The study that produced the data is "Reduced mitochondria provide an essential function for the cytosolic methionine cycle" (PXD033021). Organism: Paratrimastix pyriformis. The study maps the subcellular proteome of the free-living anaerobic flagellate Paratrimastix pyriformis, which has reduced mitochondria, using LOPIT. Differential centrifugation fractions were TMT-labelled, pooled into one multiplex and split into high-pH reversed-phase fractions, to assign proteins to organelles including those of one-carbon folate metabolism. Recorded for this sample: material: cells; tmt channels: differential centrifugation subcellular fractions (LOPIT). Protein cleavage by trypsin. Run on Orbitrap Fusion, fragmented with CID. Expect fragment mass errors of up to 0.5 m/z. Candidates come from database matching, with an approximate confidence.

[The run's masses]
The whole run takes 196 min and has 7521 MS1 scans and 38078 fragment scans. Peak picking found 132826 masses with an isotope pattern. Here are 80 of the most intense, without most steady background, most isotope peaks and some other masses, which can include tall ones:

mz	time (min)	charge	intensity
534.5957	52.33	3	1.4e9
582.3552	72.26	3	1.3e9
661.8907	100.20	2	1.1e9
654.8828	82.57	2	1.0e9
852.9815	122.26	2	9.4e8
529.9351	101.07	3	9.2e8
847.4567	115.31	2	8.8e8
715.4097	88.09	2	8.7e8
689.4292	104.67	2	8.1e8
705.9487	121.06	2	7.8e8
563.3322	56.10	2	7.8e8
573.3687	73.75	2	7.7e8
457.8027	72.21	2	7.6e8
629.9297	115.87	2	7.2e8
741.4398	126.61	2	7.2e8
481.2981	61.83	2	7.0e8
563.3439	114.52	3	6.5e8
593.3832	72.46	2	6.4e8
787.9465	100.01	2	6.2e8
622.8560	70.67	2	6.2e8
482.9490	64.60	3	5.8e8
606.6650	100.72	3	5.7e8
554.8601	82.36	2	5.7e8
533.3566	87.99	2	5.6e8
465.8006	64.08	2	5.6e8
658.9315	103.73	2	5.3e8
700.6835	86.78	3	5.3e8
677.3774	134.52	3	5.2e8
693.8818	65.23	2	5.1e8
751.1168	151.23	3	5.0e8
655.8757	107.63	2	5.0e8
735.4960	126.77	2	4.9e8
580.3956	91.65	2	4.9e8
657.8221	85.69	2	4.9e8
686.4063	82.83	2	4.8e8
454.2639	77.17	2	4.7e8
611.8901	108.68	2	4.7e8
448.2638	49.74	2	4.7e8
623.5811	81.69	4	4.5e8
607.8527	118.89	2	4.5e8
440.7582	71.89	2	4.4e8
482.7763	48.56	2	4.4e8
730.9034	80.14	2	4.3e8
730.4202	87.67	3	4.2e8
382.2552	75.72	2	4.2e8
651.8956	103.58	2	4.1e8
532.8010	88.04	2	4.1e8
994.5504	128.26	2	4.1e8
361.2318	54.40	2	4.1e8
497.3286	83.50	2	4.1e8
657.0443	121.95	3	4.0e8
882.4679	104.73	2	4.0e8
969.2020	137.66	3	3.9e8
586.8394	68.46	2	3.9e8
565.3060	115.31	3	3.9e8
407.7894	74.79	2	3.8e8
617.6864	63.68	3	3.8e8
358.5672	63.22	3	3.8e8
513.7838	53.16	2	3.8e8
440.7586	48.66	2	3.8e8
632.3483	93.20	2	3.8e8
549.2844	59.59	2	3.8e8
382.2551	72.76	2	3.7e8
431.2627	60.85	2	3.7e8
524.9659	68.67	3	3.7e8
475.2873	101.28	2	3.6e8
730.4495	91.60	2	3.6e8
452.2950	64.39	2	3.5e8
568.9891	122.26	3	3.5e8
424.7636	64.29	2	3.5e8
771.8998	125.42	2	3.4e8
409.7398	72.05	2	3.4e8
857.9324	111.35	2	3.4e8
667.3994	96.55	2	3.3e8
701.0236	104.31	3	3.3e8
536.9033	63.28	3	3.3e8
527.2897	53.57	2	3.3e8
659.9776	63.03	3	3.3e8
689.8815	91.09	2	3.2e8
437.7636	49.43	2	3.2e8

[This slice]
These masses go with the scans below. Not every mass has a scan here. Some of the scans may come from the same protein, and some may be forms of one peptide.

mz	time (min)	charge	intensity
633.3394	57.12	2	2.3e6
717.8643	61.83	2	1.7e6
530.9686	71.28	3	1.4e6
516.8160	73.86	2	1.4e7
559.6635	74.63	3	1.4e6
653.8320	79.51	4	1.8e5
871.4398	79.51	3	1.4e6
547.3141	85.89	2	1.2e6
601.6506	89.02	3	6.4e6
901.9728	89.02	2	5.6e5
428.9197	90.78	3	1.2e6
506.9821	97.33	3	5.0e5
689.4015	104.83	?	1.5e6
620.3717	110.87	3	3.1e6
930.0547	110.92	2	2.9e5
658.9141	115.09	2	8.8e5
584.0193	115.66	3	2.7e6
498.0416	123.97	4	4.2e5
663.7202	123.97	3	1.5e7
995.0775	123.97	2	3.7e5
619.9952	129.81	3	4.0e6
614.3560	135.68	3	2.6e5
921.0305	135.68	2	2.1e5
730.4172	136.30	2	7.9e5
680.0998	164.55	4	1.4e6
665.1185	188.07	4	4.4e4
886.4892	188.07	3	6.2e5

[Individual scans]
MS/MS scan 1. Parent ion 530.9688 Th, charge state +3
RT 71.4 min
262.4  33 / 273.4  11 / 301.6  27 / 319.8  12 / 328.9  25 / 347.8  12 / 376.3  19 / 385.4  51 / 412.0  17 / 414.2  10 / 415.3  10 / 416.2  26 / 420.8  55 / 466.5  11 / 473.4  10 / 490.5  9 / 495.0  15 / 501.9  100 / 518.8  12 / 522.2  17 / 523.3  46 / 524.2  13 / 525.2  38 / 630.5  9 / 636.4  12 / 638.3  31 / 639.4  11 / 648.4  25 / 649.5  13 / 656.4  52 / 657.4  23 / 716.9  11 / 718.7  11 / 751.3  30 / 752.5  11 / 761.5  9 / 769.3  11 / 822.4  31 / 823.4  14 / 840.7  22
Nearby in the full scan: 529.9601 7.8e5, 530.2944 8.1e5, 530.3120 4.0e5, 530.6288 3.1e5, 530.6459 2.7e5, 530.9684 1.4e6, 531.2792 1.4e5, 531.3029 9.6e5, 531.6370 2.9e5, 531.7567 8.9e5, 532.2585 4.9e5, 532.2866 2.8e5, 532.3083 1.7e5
Plausible peptides:
1) (+229.16)-AINQLAIDPHNR (99%)
Interpreted peaks:
262.4  33 <y4^2+> / 273.4  11 <?> / 301.6  27 <?> / 319.8  12 <?> / 328.9  25 <?> / 347.8  12 <?> / 376.3  19 <y6^2+> / 385.4  51 <b5^2+> / 412.0  17 <y7^2+ or b6-H2O^2+> / 414.2  10 <b2> / 415.3  10 <?> / 416.2  26 <?> / 420.8  55 <b6^2+> / 466.5  11 <?> / 473.4  10 <?> / 490.5  9 <?> / 495.0  15 <?> / 501.9  100 <?> / 518.8  12 <?> / 522.2  17 <?> / 523.3  46 <y4> / 524.2  13 <y4 iso1> / 525.2  38 <precursor-H2O^3+> / 630.5  9 <?> / 636.4  12 <?> / 638.3  31 <y5> / 639.4  11 <?> / 648.4  25 <?> / 649.5  13 <?> / 656.4  52 <b4> / 657.4  23 <b4 iso1> / 716.9  11 <?> / 718.7  11 <?> / 751.3  30 <y6> / 752.5  11 <?> / 761.5  9 <?> / 769.3  11 <?> / 822.4  31 <y7> / 823.4  14 <y7 iso1> / 840.7  22 <b6>

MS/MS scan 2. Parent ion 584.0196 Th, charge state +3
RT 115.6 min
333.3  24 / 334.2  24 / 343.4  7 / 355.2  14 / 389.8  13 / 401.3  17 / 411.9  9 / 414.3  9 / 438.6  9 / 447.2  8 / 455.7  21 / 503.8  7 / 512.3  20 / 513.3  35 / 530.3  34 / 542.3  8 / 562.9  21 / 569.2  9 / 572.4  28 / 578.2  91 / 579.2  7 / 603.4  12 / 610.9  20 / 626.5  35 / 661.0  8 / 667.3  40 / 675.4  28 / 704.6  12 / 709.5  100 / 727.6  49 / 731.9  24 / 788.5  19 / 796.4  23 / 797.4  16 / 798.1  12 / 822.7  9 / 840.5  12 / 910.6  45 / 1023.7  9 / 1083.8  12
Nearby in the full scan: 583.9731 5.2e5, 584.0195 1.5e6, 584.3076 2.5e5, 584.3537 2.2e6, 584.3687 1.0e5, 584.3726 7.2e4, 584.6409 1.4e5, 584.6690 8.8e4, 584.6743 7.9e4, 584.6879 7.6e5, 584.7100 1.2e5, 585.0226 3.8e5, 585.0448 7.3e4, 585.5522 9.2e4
Plausible peptides:
1) (+229.16)-LAVLTLNEHELLR (99%)
Interpreted peaks:
333.3  24 <?> / 334.2  24 <y5^2+> / 343.4  7 <b1> / 355.2  14 <?> / 389.8  13 <y6-H2O^2+> / 401.3  17 <y3> / 411.9  9 <b6-H2O^2+> / 414.3  9 <b2> / 438.6  9 <?> / 447.2  8 <?> / 455.7  21 <y7^2+> / 503.8  7 <?> / 512.3  20 <y8^2+ or y4-H2O> / 513.3  35 <b3> / 530.3  34 <y4> / 542.3  8 <b8^2+> / 562.9  21 <y9^2+> / 569.2  9 <?> / 572.4  28 <?> / 578.2  91 <precursor-H2O^3+> / 579.2  7 <?> / 603.4  12 <?> / 610.9  20 <?> / 626.5  35 <b4> / 661.0  8 <?> / 667.3  40 <y5> / 675.4  28 <b10^2+> / 704.6  12 <y12^2+> / 709.5  100 <b5-H2O> / 727.6  49 <b5> / 731.9  24 <b11^2+> / 788.5  19 <b12^2+> / 796.4  23 <y6> / 797.4  16 <?> / 798.1  12 <?> / 822.7  9 <?> / 840.5  12 <b6> / 910.6  45 <y7> / 1023.7  9 <y8> / 1083.8  12 <b8>

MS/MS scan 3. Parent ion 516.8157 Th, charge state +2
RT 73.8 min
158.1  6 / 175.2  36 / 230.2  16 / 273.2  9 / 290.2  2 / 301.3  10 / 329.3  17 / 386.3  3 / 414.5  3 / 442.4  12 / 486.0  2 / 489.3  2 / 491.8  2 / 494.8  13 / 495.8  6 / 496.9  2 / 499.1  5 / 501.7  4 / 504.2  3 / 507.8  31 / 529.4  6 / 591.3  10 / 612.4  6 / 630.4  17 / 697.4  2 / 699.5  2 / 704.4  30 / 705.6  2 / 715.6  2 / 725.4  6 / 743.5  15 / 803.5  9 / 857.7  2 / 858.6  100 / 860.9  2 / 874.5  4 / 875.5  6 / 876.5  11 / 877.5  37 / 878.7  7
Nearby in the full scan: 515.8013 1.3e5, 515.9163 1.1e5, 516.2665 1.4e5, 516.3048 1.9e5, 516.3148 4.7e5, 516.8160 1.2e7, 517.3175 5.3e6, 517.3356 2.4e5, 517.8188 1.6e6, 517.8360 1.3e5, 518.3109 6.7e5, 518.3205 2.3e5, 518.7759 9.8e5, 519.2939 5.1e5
Plausible peptides:
1) (+229.16)-VLSTIDR (99%)
Interpreted peaks:
158.1  6 <y1-NH3> / 175.2  36 <y1> / 230.2  16 <?> / 273.2  9 <y2-NH3> / 290.2  2 <y2> / 301.3  10 <a1> / 329.3  17 <b1> / 386.3  3 <y3-NH3> / 414.5  3 <?> / 442.4  12 <b2> / 486.0  2 <?> / 489.3  2 <?> / 491.8  2 <?> / 494.8  13 <?> / 495.8  6 <?> / 496.9  2 <?> / 499.1  5 <?> / 501.7  4 <?> / 504.2  3 <y4> / 507.8  31 <precursor-H2O^2+> / 529.4  6 <b3> / 591.3  10 <y5> / 612.4  6 <b4-H2O> / 630.4  17 <b4> / 697.4  2 <?> / 699.5  2 <?> / 704.4  30 <y6> / 705.6  2 <?> / 715.6  2 <a5> / 725.4  6 <b5-H2O> / 743.5  15 <b5> / 803.5  9 <?> / 857.7  2 <?> / 858.6  100 <b6> / 860.9  2 <?> / 874.5  4 <?> / 875.5  6 <?> / 876.5  11 <?> / 877.5  37 <?> / 878.7  7 <?>

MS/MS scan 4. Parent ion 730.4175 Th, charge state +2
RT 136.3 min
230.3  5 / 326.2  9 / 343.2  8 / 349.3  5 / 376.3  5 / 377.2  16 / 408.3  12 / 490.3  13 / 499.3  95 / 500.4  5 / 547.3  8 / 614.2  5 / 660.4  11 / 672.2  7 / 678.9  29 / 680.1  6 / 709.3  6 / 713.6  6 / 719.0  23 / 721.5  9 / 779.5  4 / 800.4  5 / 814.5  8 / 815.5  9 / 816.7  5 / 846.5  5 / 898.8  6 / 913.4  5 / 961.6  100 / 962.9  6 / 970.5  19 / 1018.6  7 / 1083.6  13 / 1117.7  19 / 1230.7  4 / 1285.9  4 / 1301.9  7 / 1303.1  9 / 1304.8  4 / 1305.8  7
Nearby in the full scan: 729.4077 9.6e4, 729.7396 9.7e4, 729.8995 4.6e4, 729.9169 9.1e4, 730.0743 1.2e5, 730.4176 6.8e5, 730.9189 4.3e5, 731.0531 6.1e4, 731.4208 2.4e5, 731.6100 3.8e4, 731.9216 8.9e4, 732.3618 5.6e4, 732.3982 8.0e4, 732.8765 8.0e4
Plausible peptides:
1) (+229.16)-FLGLWDGVPAR (99%)
Interpreted peaks:
230.3  5 <?> / 326.2  9 <y3-NH3> / 343.2  8 <y3> / 349.3  5 <a1> / 376.3  5 <?> / 377.2  16 <b1> / 408.3  12 <?> / 490.3  13 <b2> / 499.3  95 <y5> / 500.4  5 <y5 iso1> / 547.3  8 <b3> / 614.2  5 <?> / 660.4  11 <b4> / 672.2  7 <?> / 678.9  29 <?> / 680.1  6 <?> / 709.3  6 <?> / 713.6  6 <?> / 719.0  23 <?> / 721.5  9 <precursor-H2O^2+> / 779.5  4 <?> / 800.4  5 <y7> / 814.5  8 <?> / 815.5  9 <?> / 816.7  5 <?> / 846.5  5 <b5> / 898.8  6 <?> / 913.4  5 <y8> / 961.6  100 <b6> / 962.9  6 <?> / 970.5  19 <y9> / 1018.6  7 <b7> / 1083.6  13 <y10> / 1117.7  19 <b8> / 1230.7  4 <?> / 1285.9  4 <b10> / 1301.9  7 <?> / 1303.1  9 <?> / 1304.8  4 <?> / 1305.8  7 <?>

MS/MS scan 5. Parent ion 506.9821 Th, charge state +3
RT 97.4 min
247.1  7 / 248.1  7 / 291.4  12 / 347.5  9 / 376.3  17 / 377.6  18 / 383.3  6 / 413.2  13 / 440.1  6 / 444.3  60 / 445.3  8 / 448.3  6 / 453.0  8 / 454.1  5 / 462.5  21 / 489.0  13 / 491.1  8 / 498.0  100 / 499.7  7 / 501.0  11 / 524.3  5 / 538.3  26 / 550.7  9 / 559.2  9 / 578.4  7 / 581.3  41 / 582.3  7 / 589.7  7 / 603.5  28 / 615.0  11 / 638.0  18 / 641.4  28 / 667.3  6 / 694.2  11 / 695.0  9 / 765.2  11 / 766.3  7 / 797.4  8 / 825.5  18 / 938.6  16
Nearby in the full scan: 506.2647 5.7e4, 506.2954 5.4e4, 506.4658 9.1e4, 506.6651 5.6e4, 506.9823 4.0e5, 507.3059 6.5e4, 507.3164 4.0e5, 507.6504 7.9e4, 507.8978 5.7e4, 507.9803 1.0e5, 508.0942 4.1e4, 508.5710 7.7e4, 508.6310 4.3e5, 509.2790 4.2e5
Plausible peptides:
1) (+229.16)-ALLNLAIHPATR (99%)
Interpreted peaks:
247.1  7 <?> / 248.1  7 <?> / 291.4  12 <y5^2+> / 347.5  9 <y6^2+> / 376.3  17 <?> / 377.6  18 <?> / 383.3  6 <y7^2+> / 413.2  13 <b6^2+> / 440.1  6 <?> / 444.3  60 <y4> / 445.3  8 <y4 iso1> / 448.3  6 <?> / 453.0  8 <?> / 454.1  5 <?> / 462.5  21 <?> / 489.0  13 <?> / 491.1  8 <?> / 498.0  100 <?> / 499.7  7 <?> / 501.0  11 <precursor-H2O^3+> / 524.3  5 <?> / 538.3  26 <b8^2+> / 550.7  9 <?> / 559.2  9 <?> / 578.4  7 <?> / 581.3  41 <y5> / 582.3  7 <y5 iso1> / 589.7  7 <?> / 603.5  28 <?> / 615.0  11 <?> / 638.0  18 <?> / 641.4  28 <b4> / 667.3  6 <?> / 694.2  11 <?> / 695.0  9 <?> / 765.2  11 <?> / 766.3  7 <?> / 797.4  8 <?> / 825.5  18 <b6> / 938.6  16 <b7>

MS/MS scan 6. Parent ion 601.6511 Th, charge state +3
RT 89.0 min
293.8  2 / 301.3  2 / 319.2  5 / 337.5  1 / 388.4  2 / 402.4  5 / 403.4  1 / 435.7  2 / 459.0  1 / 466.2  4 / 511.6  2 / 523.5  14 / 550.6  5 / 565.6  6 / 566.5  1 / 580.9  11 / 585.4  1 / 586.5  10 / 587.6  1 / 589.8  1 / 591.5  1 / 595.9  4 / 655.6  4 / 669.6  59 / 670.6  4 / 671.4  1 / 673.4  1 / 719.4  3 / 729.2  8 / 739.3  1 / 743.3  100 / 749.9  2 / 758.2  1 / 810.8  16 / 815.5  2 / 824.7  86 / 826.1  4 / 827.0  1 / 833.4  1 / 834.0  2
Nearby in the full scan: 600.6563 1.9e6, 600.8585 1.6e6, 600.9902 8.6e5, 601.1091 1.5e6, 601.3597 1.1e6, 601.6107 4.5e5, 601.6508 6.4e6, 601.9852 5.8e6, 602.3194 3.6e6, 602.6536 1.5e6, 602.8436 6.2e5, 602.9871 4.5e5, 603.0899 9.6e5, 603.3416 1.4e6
Plausible peptides:
1) (+229.16)-K(+229.16)SELEYEFYH (99%)
Interpreted peaks:
293.8  2 <?> / 301.3  2 <y2-H2O> / 319.2  5 <y2> / 337.5  1 <?> / 388.4  2 <?> / 402.4  5 <b3^2+> / 403.4  1 <?> / 435.7  2 <?> / 459.0  1 <?> / 466.2  4 <y3> / 511.6  2 <?> / 523.5  14 <b5^2+> / 550.6  5 <?> / 565.6  6 <y8^2+> / 566.5  1 <?> / 580.9  11 <?> / 585.4  1 <?> / 586.5  10 <?> / 587.6  1 <?> / 589.8  1 <?> / 591.5  1 <?> / 595.9  4 <?> / 655.6  4 <?> / 669.6  59 <b7^2+> / 670.6  4 <?> / 671.4  1 <?> / 673.4  1 <?> / 719.4  3 <?> / 729.2  8 <?> / 739.3  1 <?> / 743.3  100 <b8^2+> / 749.9  2 <?> / 758.2  1 <?> / 810.8  16 <?> / 815.5  2 <?> / 824.7  86 <b9^2+> / 826.1  4 <?> / 827.0  1 <?> / 833.4  1 <?> / 834.0  2 <?>

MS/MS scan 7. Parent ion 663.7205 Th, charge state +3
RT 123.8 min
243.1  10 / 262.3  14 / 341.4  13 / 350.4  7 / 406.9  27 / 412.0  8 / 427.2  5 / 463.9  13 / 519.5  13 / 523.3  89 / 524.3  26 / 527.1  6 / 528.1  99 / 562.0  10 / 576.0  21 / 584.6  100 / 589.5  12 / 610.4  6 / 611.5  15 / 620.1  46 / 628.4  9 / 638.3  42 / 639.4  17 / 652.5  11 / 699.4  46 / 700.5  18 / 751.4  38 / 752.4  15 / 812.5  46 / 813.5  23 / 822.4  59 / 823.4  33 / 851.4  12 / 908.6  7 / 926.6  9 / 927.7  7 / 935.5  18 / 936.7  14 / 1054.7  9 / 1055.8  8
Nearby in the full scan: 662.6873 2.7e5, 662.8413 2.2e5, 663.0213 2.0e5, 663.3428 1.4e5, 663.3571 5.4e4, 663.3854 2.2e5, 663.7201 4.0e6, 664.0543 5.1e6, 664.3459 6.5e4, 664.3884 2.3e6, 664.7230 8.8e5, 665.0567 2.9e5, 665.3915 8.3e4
Against scan 1, this peptide measures about 398.26 Da heavier. Recurring here: scan 1's y4, y4^2+, y5, y6 and y7. Shifted by that mass, divided by the ion's charge: that scan's b2 to 812.5 (b6 here), b4 to 1054.7 (b8 here), b5^2+ to 584.6 (b9^2+ here), b6^2+ to 620.1 (b10^2+ here).
Plausible peptides:
1) (+229.16)-ALLTAINQLAIDPHNR (99%)
Interpreted peaks:
243.1  10 <?> / 262.3  14 <y4^2+> / 341.4  13 <?> / 350.4  7 <b5^2+> / 406.9  27 <b6^2+> / 412.0  8 <y7^2+> / 427.2  5 <?> / 463.9  13 <b7^2+> / 519.5  13 <?> / 523.3  89 <y4> / 524.3  26 <y4 iso1> / 527.1  6 <?> / 528.1  99 <b8^2+> / 562.0  10 <?> / 576.0  21 <?> / 584.6  100 <b9^2+> / 589.5  12 <y10^2+> / 610.4  6 <b4-H2O> / 611.5  15 <?> / 620.1  46 <b10^2+> / 628.4  9 <b4> / 638.3  42 <y5> / 639.4  17 <y5 iso1> / 652.5  11 <?> / 699.4  46 <b5> / 700.5  18 <b5 iso1> / 751.4  38 <y6> / 752.4  15 <y6 iso1> / 812.5  46 <b6> / 813.5  23 <b6 iso1> / 822.4  59 <y7> / 823.4  33 <y7 iso1> / 851.4  12 <b14^2+> / 908.6  7 <b7-H2O> / 926.6  9 <b7> / 927.7  7 <?> / 935.5  18 <y8> / 936.7  14 <?> / 1054.7  9 <b8> / 1055.8  8 <b8 iso1>

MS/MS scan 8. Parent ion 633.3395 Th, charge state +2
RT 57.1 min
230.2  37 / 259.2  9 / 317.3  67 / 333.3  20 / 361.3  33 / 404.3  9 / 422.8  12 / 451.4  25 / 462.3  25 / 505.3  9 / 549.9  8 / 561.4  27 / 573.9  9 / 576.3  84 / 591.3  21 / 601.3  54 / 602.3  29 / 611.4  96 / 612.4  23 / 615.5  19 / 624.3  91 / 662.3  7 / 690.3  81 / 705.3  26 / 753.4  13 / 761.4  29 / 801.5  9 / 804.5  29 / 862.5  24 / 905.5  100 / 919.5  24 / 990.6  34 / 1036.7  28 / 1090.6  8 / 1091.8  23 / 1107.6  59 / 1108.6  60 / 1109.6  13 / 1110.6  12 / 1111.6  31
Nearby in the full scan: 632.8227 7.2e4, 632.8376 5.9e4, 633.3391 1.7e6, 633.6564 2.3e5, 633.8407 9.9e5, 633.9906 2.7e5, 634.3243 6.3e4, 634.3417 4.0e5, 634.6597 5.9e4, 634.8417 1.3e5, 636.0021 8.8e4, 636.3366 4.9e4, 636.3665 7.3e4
Plausible peptides:
1) (+229.16)-MTVEATGATR (99%)
Interpreted peaks:
230.2  37 <?> / 259.2  9 <y2-NH3> / 317.3  67 <?> / 333.3  20 <a1> / 361.3  33 <b1> / 404.3  9 <y4> / 422.8  12 <?> / 451.4  25 <?> / 462.3  25 <b2> / 505.3  9 <y5> / 549.9  8 <?> / 561.4  27 <b3> / 573.9  9 <?> / 576.3  84 <y6> / 591.3  21 <?> / 601.3  54 <?> / 602.3  29 <?> / 611.4  96 <?> / 612.4  23 <?> / 615.5  19 <?> / 624.3  91 <precursor-H2O^2+> / 662.3  7 <a4> / 690.3  81 <b4> / 705.3  26 <y7> / 753.4  13 <?> / 761.4  29 <b5> / 801.5  9 <?> / 804.5  29 <y8> / 862.5  24 <b6> / 905.5  100 <y9> / 919.5  24 <b7> / 990.6  34 <b8> / 1036.7  28 <?> / 1090.6  8 <?> / 1091.8  23 <?> / 1107.6  59 <?> / 1108.6  60 <?> / 1109.6  13 <?> / 1110.6  12 <?> / 1111.6  31 <?>

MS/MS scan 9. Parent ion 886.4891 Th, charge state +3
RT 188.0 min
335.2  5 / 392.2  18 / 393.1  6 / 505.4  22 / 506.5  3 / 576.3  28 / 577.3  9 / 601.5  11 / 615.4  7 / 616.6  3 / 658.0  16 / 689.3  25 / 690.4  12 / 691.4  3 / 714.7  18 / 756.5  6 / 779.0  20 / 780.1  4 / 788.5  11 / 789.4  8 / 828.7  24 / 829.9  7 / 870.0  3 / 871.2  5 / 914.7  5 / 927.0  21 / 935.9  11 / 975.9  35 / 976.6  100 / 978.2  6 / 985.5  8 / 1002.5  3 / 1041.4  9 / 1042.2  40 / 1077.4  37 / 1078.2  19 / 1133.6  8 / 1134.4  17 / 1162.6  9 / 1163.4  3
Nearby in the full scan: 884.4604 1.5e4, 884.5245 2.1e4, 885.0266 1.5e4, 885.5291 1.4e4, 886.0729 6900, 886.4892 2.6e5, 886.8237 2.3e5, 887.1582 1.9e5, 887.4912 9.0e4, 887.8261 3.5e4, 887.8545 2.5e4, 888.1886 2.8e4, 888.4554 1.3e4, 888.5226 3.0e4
Plausible peptides:
1) (+229.16)-SQAVANNSEALIEVLTVIALGC(+57.02)R (90%)
Interpreted peaks:
335.2  5 <y2> / 392.2  18 <y3> / 393.1  6 <y3 iso1> / 505.4  22 <y4> / 506.5  3 <y4 iso1> / 576.3  28 <y5> / 577.3  9 <y5 iso1> / 601.5  11 <b10^2+> / 615.4  7 <b4> / 616.6  3 <b4 iso1> / 658.0  16 <b11^2+> / 689.3  25 <y6> / 690.4  12 <y6 iso1> / 691.4  3 <?> / 714.7  18 <b12^2+> / 756.5  6 <?> / 779.0  20 <b13^2+> / 780.1  4 <?> / 788.5  11 <y7> / 789.4  8 <?> / 828.7  24 <b14^2+> / 829.9  7 <?> / 870.0  3 <?> / 871.2  5 <?> / 914.7  5 <b7> / 927.0  21 <?> / 935.9  11 <b16^2+> / 975.9  35 <b17-H2O^2+> / 976.6  100 <?> / 978.2  6 <?> / 985.5  8 <y9-NH3 or b17^2+> / 1002.5  3 <y9> / 1041.4  9 <b18^2+> / 1042.2  40 <?> / 1077.4  37 <b19^2+> / 1078.2  19 <?> / 1133.6  8 <b20^2+> / 1134.4  17 <?> / 1162.6  9 <?> / 1163.4  3 <?>

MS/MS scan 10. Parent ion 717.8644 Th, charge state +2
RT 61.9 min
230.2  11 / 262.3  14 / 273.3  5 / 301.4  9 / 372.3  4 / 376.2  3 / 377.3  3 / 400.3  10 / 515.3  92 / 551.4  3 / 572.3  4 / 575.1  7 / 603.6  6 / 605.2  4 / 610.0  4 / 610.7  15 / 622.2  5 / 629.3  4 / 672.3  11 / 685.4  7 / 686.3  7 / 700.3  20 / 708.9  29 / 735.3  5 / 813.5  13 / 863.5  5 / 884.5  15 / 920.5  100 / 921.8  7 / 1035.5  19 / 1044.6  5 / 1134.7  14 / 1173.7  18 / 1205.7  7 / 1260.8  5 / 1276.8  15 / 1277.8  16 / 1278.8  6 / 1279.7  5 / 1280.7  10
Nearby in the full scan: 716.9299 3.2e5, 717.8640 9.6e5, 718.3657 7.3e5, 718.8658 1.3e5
Plausible peptides:
1) (+229.16)-AVDGGALAC(+57.02)ESR (99%)
Interpreted peaks:
230.2  11 <?> / 262.3  14 <y2> / 273.3  5 <a1> / 301.4  9 <b1> / 372.3  4 <a2> / 376.2  3 <?> / 377.3  3 <?> / 400.3  10 <b2> / 515.3  92 <b3> / 551.4  3 <y4> / 572.3  4 <b4> / 575.1  7 <?> / 603.6  6 <?> / 605.2  4 <y5-NH3> / 610.0  4 <?> / 610.7  15 <?> / 622.2  5 <y5> / 629.3  4 <b5> / 672.3  11 <?> / 685.4  7 <?> / 686.3  7 <?> / 700.3  20 <b6> / 708.9  29 <precursor-H2O^2+> / 735.3  5 <y6> / 813.5  13 <b7> / 863.5  5 <y8> / 884.5  15 <b8> / 920.5  100 <y9> / 921.8  7 <?> / 1035.5  19 <y10> / 1044.6  5 <b9> / 1134.7  14 <y11> / 1173.7  18 <b10> / 1205.7  7 <?> / 1260.8  5 <b11> / 1276.8  15 <?> / 1277.8  16 <?> / 1278.8  6 <?> / 1279.7  5 <?> / 1280.7  10 <?>

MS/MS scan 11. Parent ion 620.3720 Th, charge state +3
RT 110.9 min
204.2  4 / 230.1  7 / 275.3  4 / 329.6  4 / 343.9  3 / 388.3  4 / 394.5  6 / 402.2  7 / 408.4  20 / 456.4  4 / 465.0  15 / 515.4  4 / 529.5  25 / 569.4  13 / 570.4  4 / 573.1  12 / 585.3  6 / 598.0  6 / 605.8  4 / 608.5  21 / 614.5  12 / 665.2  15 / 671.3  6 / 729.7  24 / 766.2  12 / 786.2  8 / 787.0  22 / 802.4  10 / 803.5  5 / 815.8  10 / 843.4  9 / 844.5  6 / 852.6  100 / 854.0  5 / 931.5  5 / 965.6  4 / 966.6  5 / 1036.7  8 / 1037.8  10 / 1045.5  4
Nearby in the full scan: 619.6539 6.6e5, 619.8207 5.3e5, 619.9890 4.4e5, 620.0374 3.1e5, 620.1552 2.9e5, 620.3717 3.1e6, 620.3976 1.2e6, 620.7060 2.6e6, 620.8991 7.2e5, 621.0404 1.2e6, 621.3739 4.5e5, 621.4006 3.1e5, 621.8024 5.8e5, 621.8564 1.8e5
Plausible peptides:
1) (+229.16)-VK(+229.16)ELESAIENIR (99%)
Interpreted peaks:
204.2  4 <?> / 230.1  7 <?> / 275.3  4 <?> / 329.6  4 <?> / 343.9  3 <b2^2+> / 388.3  4 <?> / 394.5  6 <?> / 402.2  7 <y3> / 408.4  20 <b3^2+> / 456.4  4 <?> / 465.0  15 <b4^2+> / 515.4  4 <?> / 529.5  25 <b5^2+> / 569.4  13 <?> / 570.4  4 <?> / 573.1  12 <b6^2+> / 585.3  6 <?> / 598.0  6 <?> / 605.8  4 <?> / 608.5  21 <b7^2+> / 614.5  12 <precursor-H2O^3+> / 665.2  15 <b8^2+> / 671.3  6 <?> / 729.7  24 <b9^2+> / 766.2  12 <y11^2+> / 786.2  8 <?> / 787.0  22 <?> / 802.4  10 <y7> / 803.5  5 <y7 iso1> / 815.8  10 <?> / 843.4  9 <b11^2+> / 844.5  6 <?> / 852.6  100 <?> / 854.0  5 <?> / 931.5  5 <y8> / 965.6  4 <?> / 966.6  5 <?> / 1036.7  8 <?> / 1037.8  10 <?> / 1045.5  4 <?>

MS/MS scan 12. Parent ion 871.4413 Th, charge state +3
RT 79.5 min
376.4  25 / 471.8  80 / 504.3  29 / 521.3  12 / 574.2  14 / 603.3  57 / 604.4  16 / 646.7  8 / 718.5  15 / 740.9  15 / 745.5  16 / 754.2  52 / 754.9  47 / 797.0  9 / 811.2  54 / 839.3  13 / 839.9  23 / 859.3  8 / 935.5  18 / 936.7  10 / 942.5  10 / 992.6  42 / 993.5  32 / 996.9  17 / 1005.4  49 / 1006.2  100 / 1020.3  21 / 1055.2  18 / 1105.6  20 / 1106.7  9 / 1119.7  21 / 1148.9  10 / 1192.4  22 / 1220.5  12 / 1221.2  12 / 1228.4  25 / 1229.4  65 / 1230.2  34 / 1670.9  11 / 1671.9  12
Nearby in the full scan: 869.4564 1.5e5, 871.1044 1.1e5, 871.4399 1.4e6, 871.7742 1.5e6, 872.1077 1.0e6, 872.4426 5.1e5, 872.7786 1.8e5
Plausible peptides:
1) (+229.16)-SAGERPDVSYSEIGGC(+57.02)DVQK(+229.16) (99%)
Interpreted peaks:
376.4  25 <y1> / 471.8  80 <b7^2+> / 504.3  29 <y2> / 521.3  12 <b8^2+> / 574.2  14 <b4> / 603.3  57 <y3> / 604.4  16 <y3 iso1> / 646.7  8 <b10^2+> / 718.5  15 <y4> / 740.9  15 <?> / 745.5  16 <b12-H2O^2+> / 754.2  52 <b12^2+> / 754.9  47 <?> / 797.0  9 <?> / 811.2  54 <b13^2+> / 839.3  13 <b14^2+> / 839.9  23 <?> / 859.3  8 <?> / 935.5  18 <y6> / 936.7  10 <y6 iso1> / 942.5  10 <b7> / 992.6  42 <y7> / 993.5  32 <y7 iso1> / 996.9  17 <?> / 1005.4  49 <b17^2+> / 1006.2  100 <?> / 1020.3  21 <y16^2+> / 1055.2  18 <b18^2+> / 1105.6  20 <y8> / 1106.7  9 <y8 iso1> / 1119.7  21 <?> / 1148.9  10 <y19^2+> / 1192.4  22 <?> / 1220.5  12 <?> / 1221.2  12 <?> / 1228.4  25 <?> / 1229.4  65 <?> / 1230.2  34 <?> / 1670.9  11 <y13> / 1671.9  12 <y13 iso1>

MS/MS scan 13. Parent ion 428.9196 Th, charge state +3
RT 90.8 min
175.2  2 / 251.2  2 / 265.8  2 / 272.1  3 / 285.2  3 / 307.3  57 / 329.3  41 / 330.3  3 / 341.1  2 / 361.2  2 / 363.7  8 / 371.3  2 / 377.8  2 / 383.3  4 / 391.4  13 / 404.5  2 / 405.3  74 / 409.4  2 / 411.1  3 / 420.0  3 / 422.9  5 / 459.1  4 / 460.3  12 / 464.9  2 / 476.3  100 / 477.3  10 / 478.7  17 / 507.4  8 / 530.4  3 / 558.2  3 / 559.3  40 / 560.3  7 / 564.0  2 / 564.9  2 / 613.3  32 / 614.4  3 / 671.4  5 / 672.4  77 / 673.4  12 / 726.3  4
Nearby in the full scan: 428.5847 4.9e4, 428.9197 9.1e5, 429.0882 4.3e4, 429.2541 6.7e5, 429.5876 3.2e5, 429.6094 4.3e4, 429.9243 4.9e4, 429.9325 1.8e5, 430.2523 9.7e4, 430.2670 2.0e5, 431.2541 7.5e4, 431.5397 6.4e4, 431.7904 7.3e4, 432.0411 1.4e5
Plausible peptides:
1) (+229.16)-MVVLHFGPR (99%)
Interpreted peaks:
175.2  2 <y1> / 251.2  2 <?> / 265.8  2 <?> / 272.1  3 <y2> / 285.2  3 <?> / 307.3  57 <y5^2+> / 329.3  41 <y3> / 330.3  3 <?> / 341.1  2 <?> / 361.2  2 <b1> / 363.7  8 <y6^2+> / 371.3  2 <?> / 377.8  2 <?> / 383.3  4 <?> / 391.4  13 <?> / 404.5  2 <?> / 405.3  74 <b5^2+> / 409.4  2 <?> / 411.1  3 <?> / 420.0  3 <?> / 422.9  5 <?> / 459.1  4 <?> / 460.3  12 <b2> / 464.9  2 <?> / 476.3  100 <y4> / 477.3  10 <y4 iso1> / 478.7  17 <b6^2+> / 507.4  8 <b7^2+> / 530.4  3 <?> / 558.2  3 <?> / 559.3  40 <b3> / 560.3  7 <b3 iso1> / 564.0  2 <?> / 564.9  2 <?> / 613.3  32 <y5> / 614.4  3 <y5 iso1> / 671.4  5 <?> / 672.4  77 <b4> / 673.4  12 <b4 iso1> / 726.3  4 <y6>

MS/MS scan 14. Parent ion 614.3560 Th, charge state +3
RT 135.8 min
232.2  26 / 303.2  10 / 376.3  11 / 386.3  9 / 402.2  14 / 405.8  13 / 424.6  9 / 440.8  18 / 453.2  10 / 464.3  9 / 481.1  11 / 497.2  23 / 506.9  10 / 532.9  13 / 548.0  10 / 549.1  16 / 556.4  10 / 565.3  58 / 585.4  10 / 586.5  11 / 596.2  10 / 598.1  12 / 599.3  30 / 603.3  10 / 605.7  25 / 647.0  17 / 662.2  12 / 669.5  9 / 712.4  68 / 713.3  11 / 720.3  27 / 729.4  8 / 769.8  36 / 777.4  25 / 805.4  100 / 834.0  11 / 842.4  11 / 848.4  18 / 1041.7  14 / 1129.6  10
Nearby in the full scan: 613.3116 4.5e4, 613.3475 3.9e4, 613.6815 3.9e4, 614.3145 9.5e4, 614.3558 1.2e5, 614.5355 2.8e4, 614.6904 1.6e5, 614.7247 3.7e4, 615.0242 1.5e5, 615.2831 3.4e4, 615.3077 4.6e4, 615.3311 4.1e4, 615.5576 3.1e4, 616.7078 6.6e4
Plausible peptides:
1) (+229.16)-QAGIIPALADLM(+15.99)VAGR (99%)
Interpreted peaks:
232.2  26 <y2> / 303.2  10 <y3> / 376.3  11 <?> / 386.3  9 <?> / 402.2  14 <y4> / 405.8  13 <?> / 424.6  9 <y8^2+> / 440.8  18 <?> / 453.2  10 <?> / 464.3  9 <?> / 481.1  11 <y9^2+> / 497.2  23 <b8^2+> / 506.9  10 <?> / 532.9  13 <b9^2+> / 548.0  10 <?> / 549.1  16 <y5> / 556.4  10 <?> / 565.3  58 <y11^2+> / 585.4  10 <?> / 586.5  11 <?> / 596.2  10 <?> / 598.1  12 <?> / 599.3  30 <b4> / 603.3  10 <?> / 605.7  25 <?> / 647.0  17 <b11^2+> / 662.2  12 <y6> / 669.5  9 <y13-H2O^2+> / 712.4  68 <b5> / 713.3  11 <b5 iso1> / 720.3  27 <b12^2+> / 729.4  8 <?> / 769.8  36 <b13^2+> / 777.4  25 <y7> / 805.4  100 <b14^2+> / 834.0  11 <b15^2+> / 842.4  11 <?> / 848.4  18 <y8> / 1041.7  14 <?> / 1129.6  10 <y11>

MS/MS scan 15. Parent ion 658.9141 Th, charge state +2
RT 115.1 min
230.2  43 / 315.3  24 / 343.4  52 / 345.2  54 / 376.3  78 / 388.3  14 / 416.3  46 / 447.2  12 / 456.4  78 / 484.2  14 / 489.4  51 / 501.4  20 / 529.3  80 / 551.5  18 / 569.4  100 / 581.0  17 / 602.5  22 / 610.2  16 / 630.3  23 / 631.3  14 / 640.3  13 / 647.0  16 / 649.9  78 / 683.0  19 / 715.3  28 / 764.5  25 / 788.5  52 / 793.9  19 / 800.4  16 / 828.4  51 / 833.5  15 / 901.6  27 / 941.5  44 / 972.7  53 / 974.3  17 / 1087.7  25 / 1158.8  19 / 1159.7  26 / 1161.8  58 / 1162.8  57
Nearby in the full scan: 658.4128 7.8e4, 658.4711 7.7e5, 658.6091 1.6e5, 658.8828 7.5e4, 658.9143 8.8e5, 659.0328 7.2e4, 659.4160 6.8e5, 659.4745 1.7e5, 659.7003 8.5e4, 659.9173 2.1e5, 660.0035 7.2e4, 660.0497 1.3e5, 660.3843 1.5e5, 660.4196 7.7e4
Plausible peptides:
1) (+229.16)-DALEGLLK(+229.16) (99%)
Interpreted peaks:
230.2  43 <?> / 315.3  24 <?> / 343.4  52 <?> / 345.2  54 <b1> / 376.3  78 <y1> / 388.3  14 <a2> / 416.3  46 <b2> / 447.2  12 <?> / 456.4  78 <?> / 484.2  14 <?> / 489.4  51 <y2> / 501.4  20 <a3> / 529.3  80 <b3> / 551.5  18 <?> / 569.4  100 <?> / 581.0  17 <?> / 602.5  22 <y3> / 610.2  16 <?> / 630.3  23 <?> / 631.3  14 <?> / 640.3  13 <b4-H2O> / 647.0  16 <?> / 649.9  78 <precursor-H2O^2+> / 683.0  19 <?> / 715.3  28 <b5> / 764.5  25 <?> / 788.5  52 <y5> / 793.9  19 <?> / 800.4  16 <?> / 828.4  51 <b6> / 833.5  15 <?> / 901.6  27 <y6> / 941.5  44 <b7> / 972.7  53 <y7> / 974.3  17 <?> / 1087.7  25 <?> / 1158.8  19 <?> / 1159.7  26 <?> / 1161.8  58 <?> / 1162.8  57 <?>

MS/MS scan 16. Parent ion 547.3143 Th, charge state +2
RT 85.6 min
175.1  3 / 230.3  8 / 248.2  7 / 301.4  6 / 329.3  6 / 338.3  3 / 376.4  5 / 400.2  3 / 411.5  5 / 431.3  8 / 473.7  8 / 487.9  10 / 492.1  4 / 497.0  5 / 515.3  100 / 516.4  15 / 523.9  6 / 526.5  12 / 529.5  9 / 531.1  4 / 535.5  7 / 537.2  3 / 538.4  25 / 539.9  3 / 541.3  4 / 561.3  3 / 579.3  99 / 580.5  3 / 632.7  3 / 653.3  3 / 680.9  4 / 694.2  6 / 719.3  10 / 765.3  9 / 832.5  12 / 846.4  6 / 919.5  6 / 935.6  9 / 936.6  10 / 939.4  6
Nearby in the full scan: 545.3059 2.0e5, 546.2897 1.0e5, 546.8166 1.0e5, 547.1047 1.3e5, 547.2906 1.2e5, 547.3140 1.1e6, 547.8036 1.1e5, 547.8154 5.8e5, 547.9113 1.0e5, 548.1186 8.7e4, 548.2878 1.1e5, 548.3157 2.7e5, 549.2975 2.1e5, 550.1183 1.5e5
Plausible peptides:
1) (+229.16)-VADFGLSR (70%)
2) (+229.16)-VADFGISR (30%)
Mass alone cannot separate the I and L versions.
Interpreted peaks, assuming the first:
175.1  3 <y1> / 230.3  8 <?> / 248.2  7 <?> / 301.4  6 <?> / 329.3  6 <b1> / 338.3  3 <?> / 376.4  5 <?> / 400.2  3 <b2> / 411.5  5 <?> / 431.3  8 <?> / 473.7  8 <?> / 487.9  10 <?> / 492.1  4 <?> / 497.0  5 <?> / 515.3  100 <b3> / 516.4  15 <b3 iso1> / 523.9  6 <?> / 526.5  12 <?> / 529.5  9 <?> / 531.1  4 <?> / 535.5  7 <?> / 537.2  3 <?> / 538.4  25 <precursor-H2O^2+> / 539.9  3 <?> / 541.3  4 <?> / 561.3  3 <y5-H2O> / 579.3  99 <y5> / 580.5  3 <?> / 632.7  3 <?> / 653.3  3 <?> / 680.9  4 <?> / 694.2  6 <y6> / 719.3  10 <b5> / 765.3  9 <y7> / 832.5  12 <b6> / 846.4  6 <?> / 919.5  6 <b7> / 935.6  9 <?> / 936.6  10 <?> / 939.4  6 <?>

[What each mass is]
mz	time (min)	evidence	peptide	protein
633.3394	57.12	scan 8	(+229.16)-MTVEATGATR	Carbohydrate kinase PfkB domain-containing protein (A0ABQ8UBI0)
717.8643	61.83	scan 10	(+229.16)-AVDGGALAC(+57.02)ESR	26S proteasome regulatory subunit 6B (A0ABQ8UPX1)
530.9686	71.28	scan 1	(+229.16)-AINQLAIDPHNR	Uncharacterized protein (A0ABQ8U6N1)
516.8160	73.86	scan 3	(+229.16)-VLSTIDR	26S proteasome regulatory subunit 6B (A0ABQ8UPX1)
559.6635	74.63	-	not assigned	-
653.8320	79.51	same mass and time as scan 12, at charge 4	(+229.16)-SAGERPDVSYSEIGGC(+57.02)DVQK(+229.16)	26S proteasome regulatory subunit 6B (A0ABQ8UPX1)
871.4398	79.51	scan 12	(+229.16)-SAGERPDVSYSEIGGC(+57.02)DVQK(+229.16)	26S proteasome regulatory subunit 6B (A0ABQ8UPX1)
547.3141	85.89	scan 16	(+229.16)-VADFGLSR (I or L uncertain)	26S proteasome regulatory subunit 6B (A0ABQ8UPX1)
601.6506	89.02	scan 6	(+229.16)-K(+229.16)SELEYEFYH	26S proteasome regulatory subunit 6B (A0ABQ8UPX1)
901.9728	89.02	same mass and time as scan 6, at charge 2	(+229.16)-K(+229.16)SELEYEFYH	26S proteasome regulatory subunit 6B (A0ABQ8UPX1)
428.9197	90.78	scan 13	(+229.16)-MVVLHFGPR	Carbohydrate kinase PfkB domain-containing protein (A0ABQ8UBI0)
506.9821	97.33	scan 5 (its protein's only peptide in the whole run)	(+229.16)-ALLNLAIHPATR	RING-type E3 ubiquitin transferase (A0ABQ8UTV3) (rests on one peptide)
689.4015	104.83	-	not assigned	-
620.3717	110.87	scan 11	(+229.16)-VK(+229.16)ELESAIENIR	26S proteasome regulatory subunit 6B (A0ABQ8UPX1)
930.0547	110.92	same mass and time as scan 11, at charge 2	(+229.16)-VK(+229.16)ELESAIENIR	26S proteasome regulatory subunit 6B (A0ABQ8UPX1)
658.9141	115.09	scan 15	(+229.16)-DALEGLLK(+229.16)	Uncharacterized protein (A0ABQ8UET5)
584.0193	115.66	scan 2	(+229.16)-LAVLTLNEHELLR	Carbohydrate kinase PfkB domain-containing protein (A0ABQ8UBI0)
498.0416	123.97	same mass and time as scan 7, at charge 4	(+229.16)-ALLTAINQLAIDPHNR	Uncharacterized protein (A0ABQ8U6N1)
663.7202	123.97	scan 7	(+229.16)-ALLTAINQLAIDPHNR	Uncharacterized protein (A0ABQ8U6N1)
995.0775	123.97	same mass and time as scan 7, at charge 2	(+229.16)-ALLTAINQLAIDPHNR	Uncharacterized protein (A0ABQ8U6N1)
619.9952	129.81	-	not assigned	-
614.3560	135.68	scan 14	(+229.16)-QAGIIPALADLM(+15.99)VAGR	Uncharacterized protein (A0ABQ8U6N1)
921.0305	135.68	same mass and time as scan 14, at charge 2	(+229.16)-QAGIIPALADLM(+15.99)VAGR	Uncharacterized protein (A0ABQ8U6N1)
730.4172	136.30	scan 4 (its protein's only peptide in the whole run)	(+229.16)-FLGLWDGVPAR	alpha-1,3-mannosyl-glycoprotein 2-beta-N-acetylglucosaminyltransferase (A0ABQ8U8I5) (rests on one peptide)
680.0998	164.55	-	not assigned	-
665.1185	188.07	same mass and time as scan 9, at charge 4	(+229.16)-SQAVANNSEALIEVLTVIALGC(+57.02)R	Uncharacterized protein (A0ABQ8U6N1)
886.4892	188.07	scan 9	(+229.16)-SQAVANNSEALIEVLTVIALGC(+57.02)R	Uncharacterized protein (A0ABQ8U6N1)

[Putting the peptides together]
- Scans 1, 7, 9 and 14: 4 peptides of Uncharacterized protein (PAPYR_10154, A0ABQ8U6N1). These scans cover residues 71-93, 230-245 and 297-312 of its 371 residues.
- Scans 2, 8 and 13: 3 peptides of Carbohydrate kinase PfkB domain-containing protein (PAPYR_10544, A0ABQ8UBI0). These scans cover residues 271-283, 409-417 and 511-520 of its 551 residues.
- Scans 3, 6, 10, 11, 12 and 16: 6 peptides of 26S proteasome regulatory subunit 6B (PAPYR_3139, A0ABQ8UPX1). These scans cover residues 395-406, 1507-1514, 1943-1954, 2014-2020, 2054-2073 and 2308-2317 of its 2317 residues.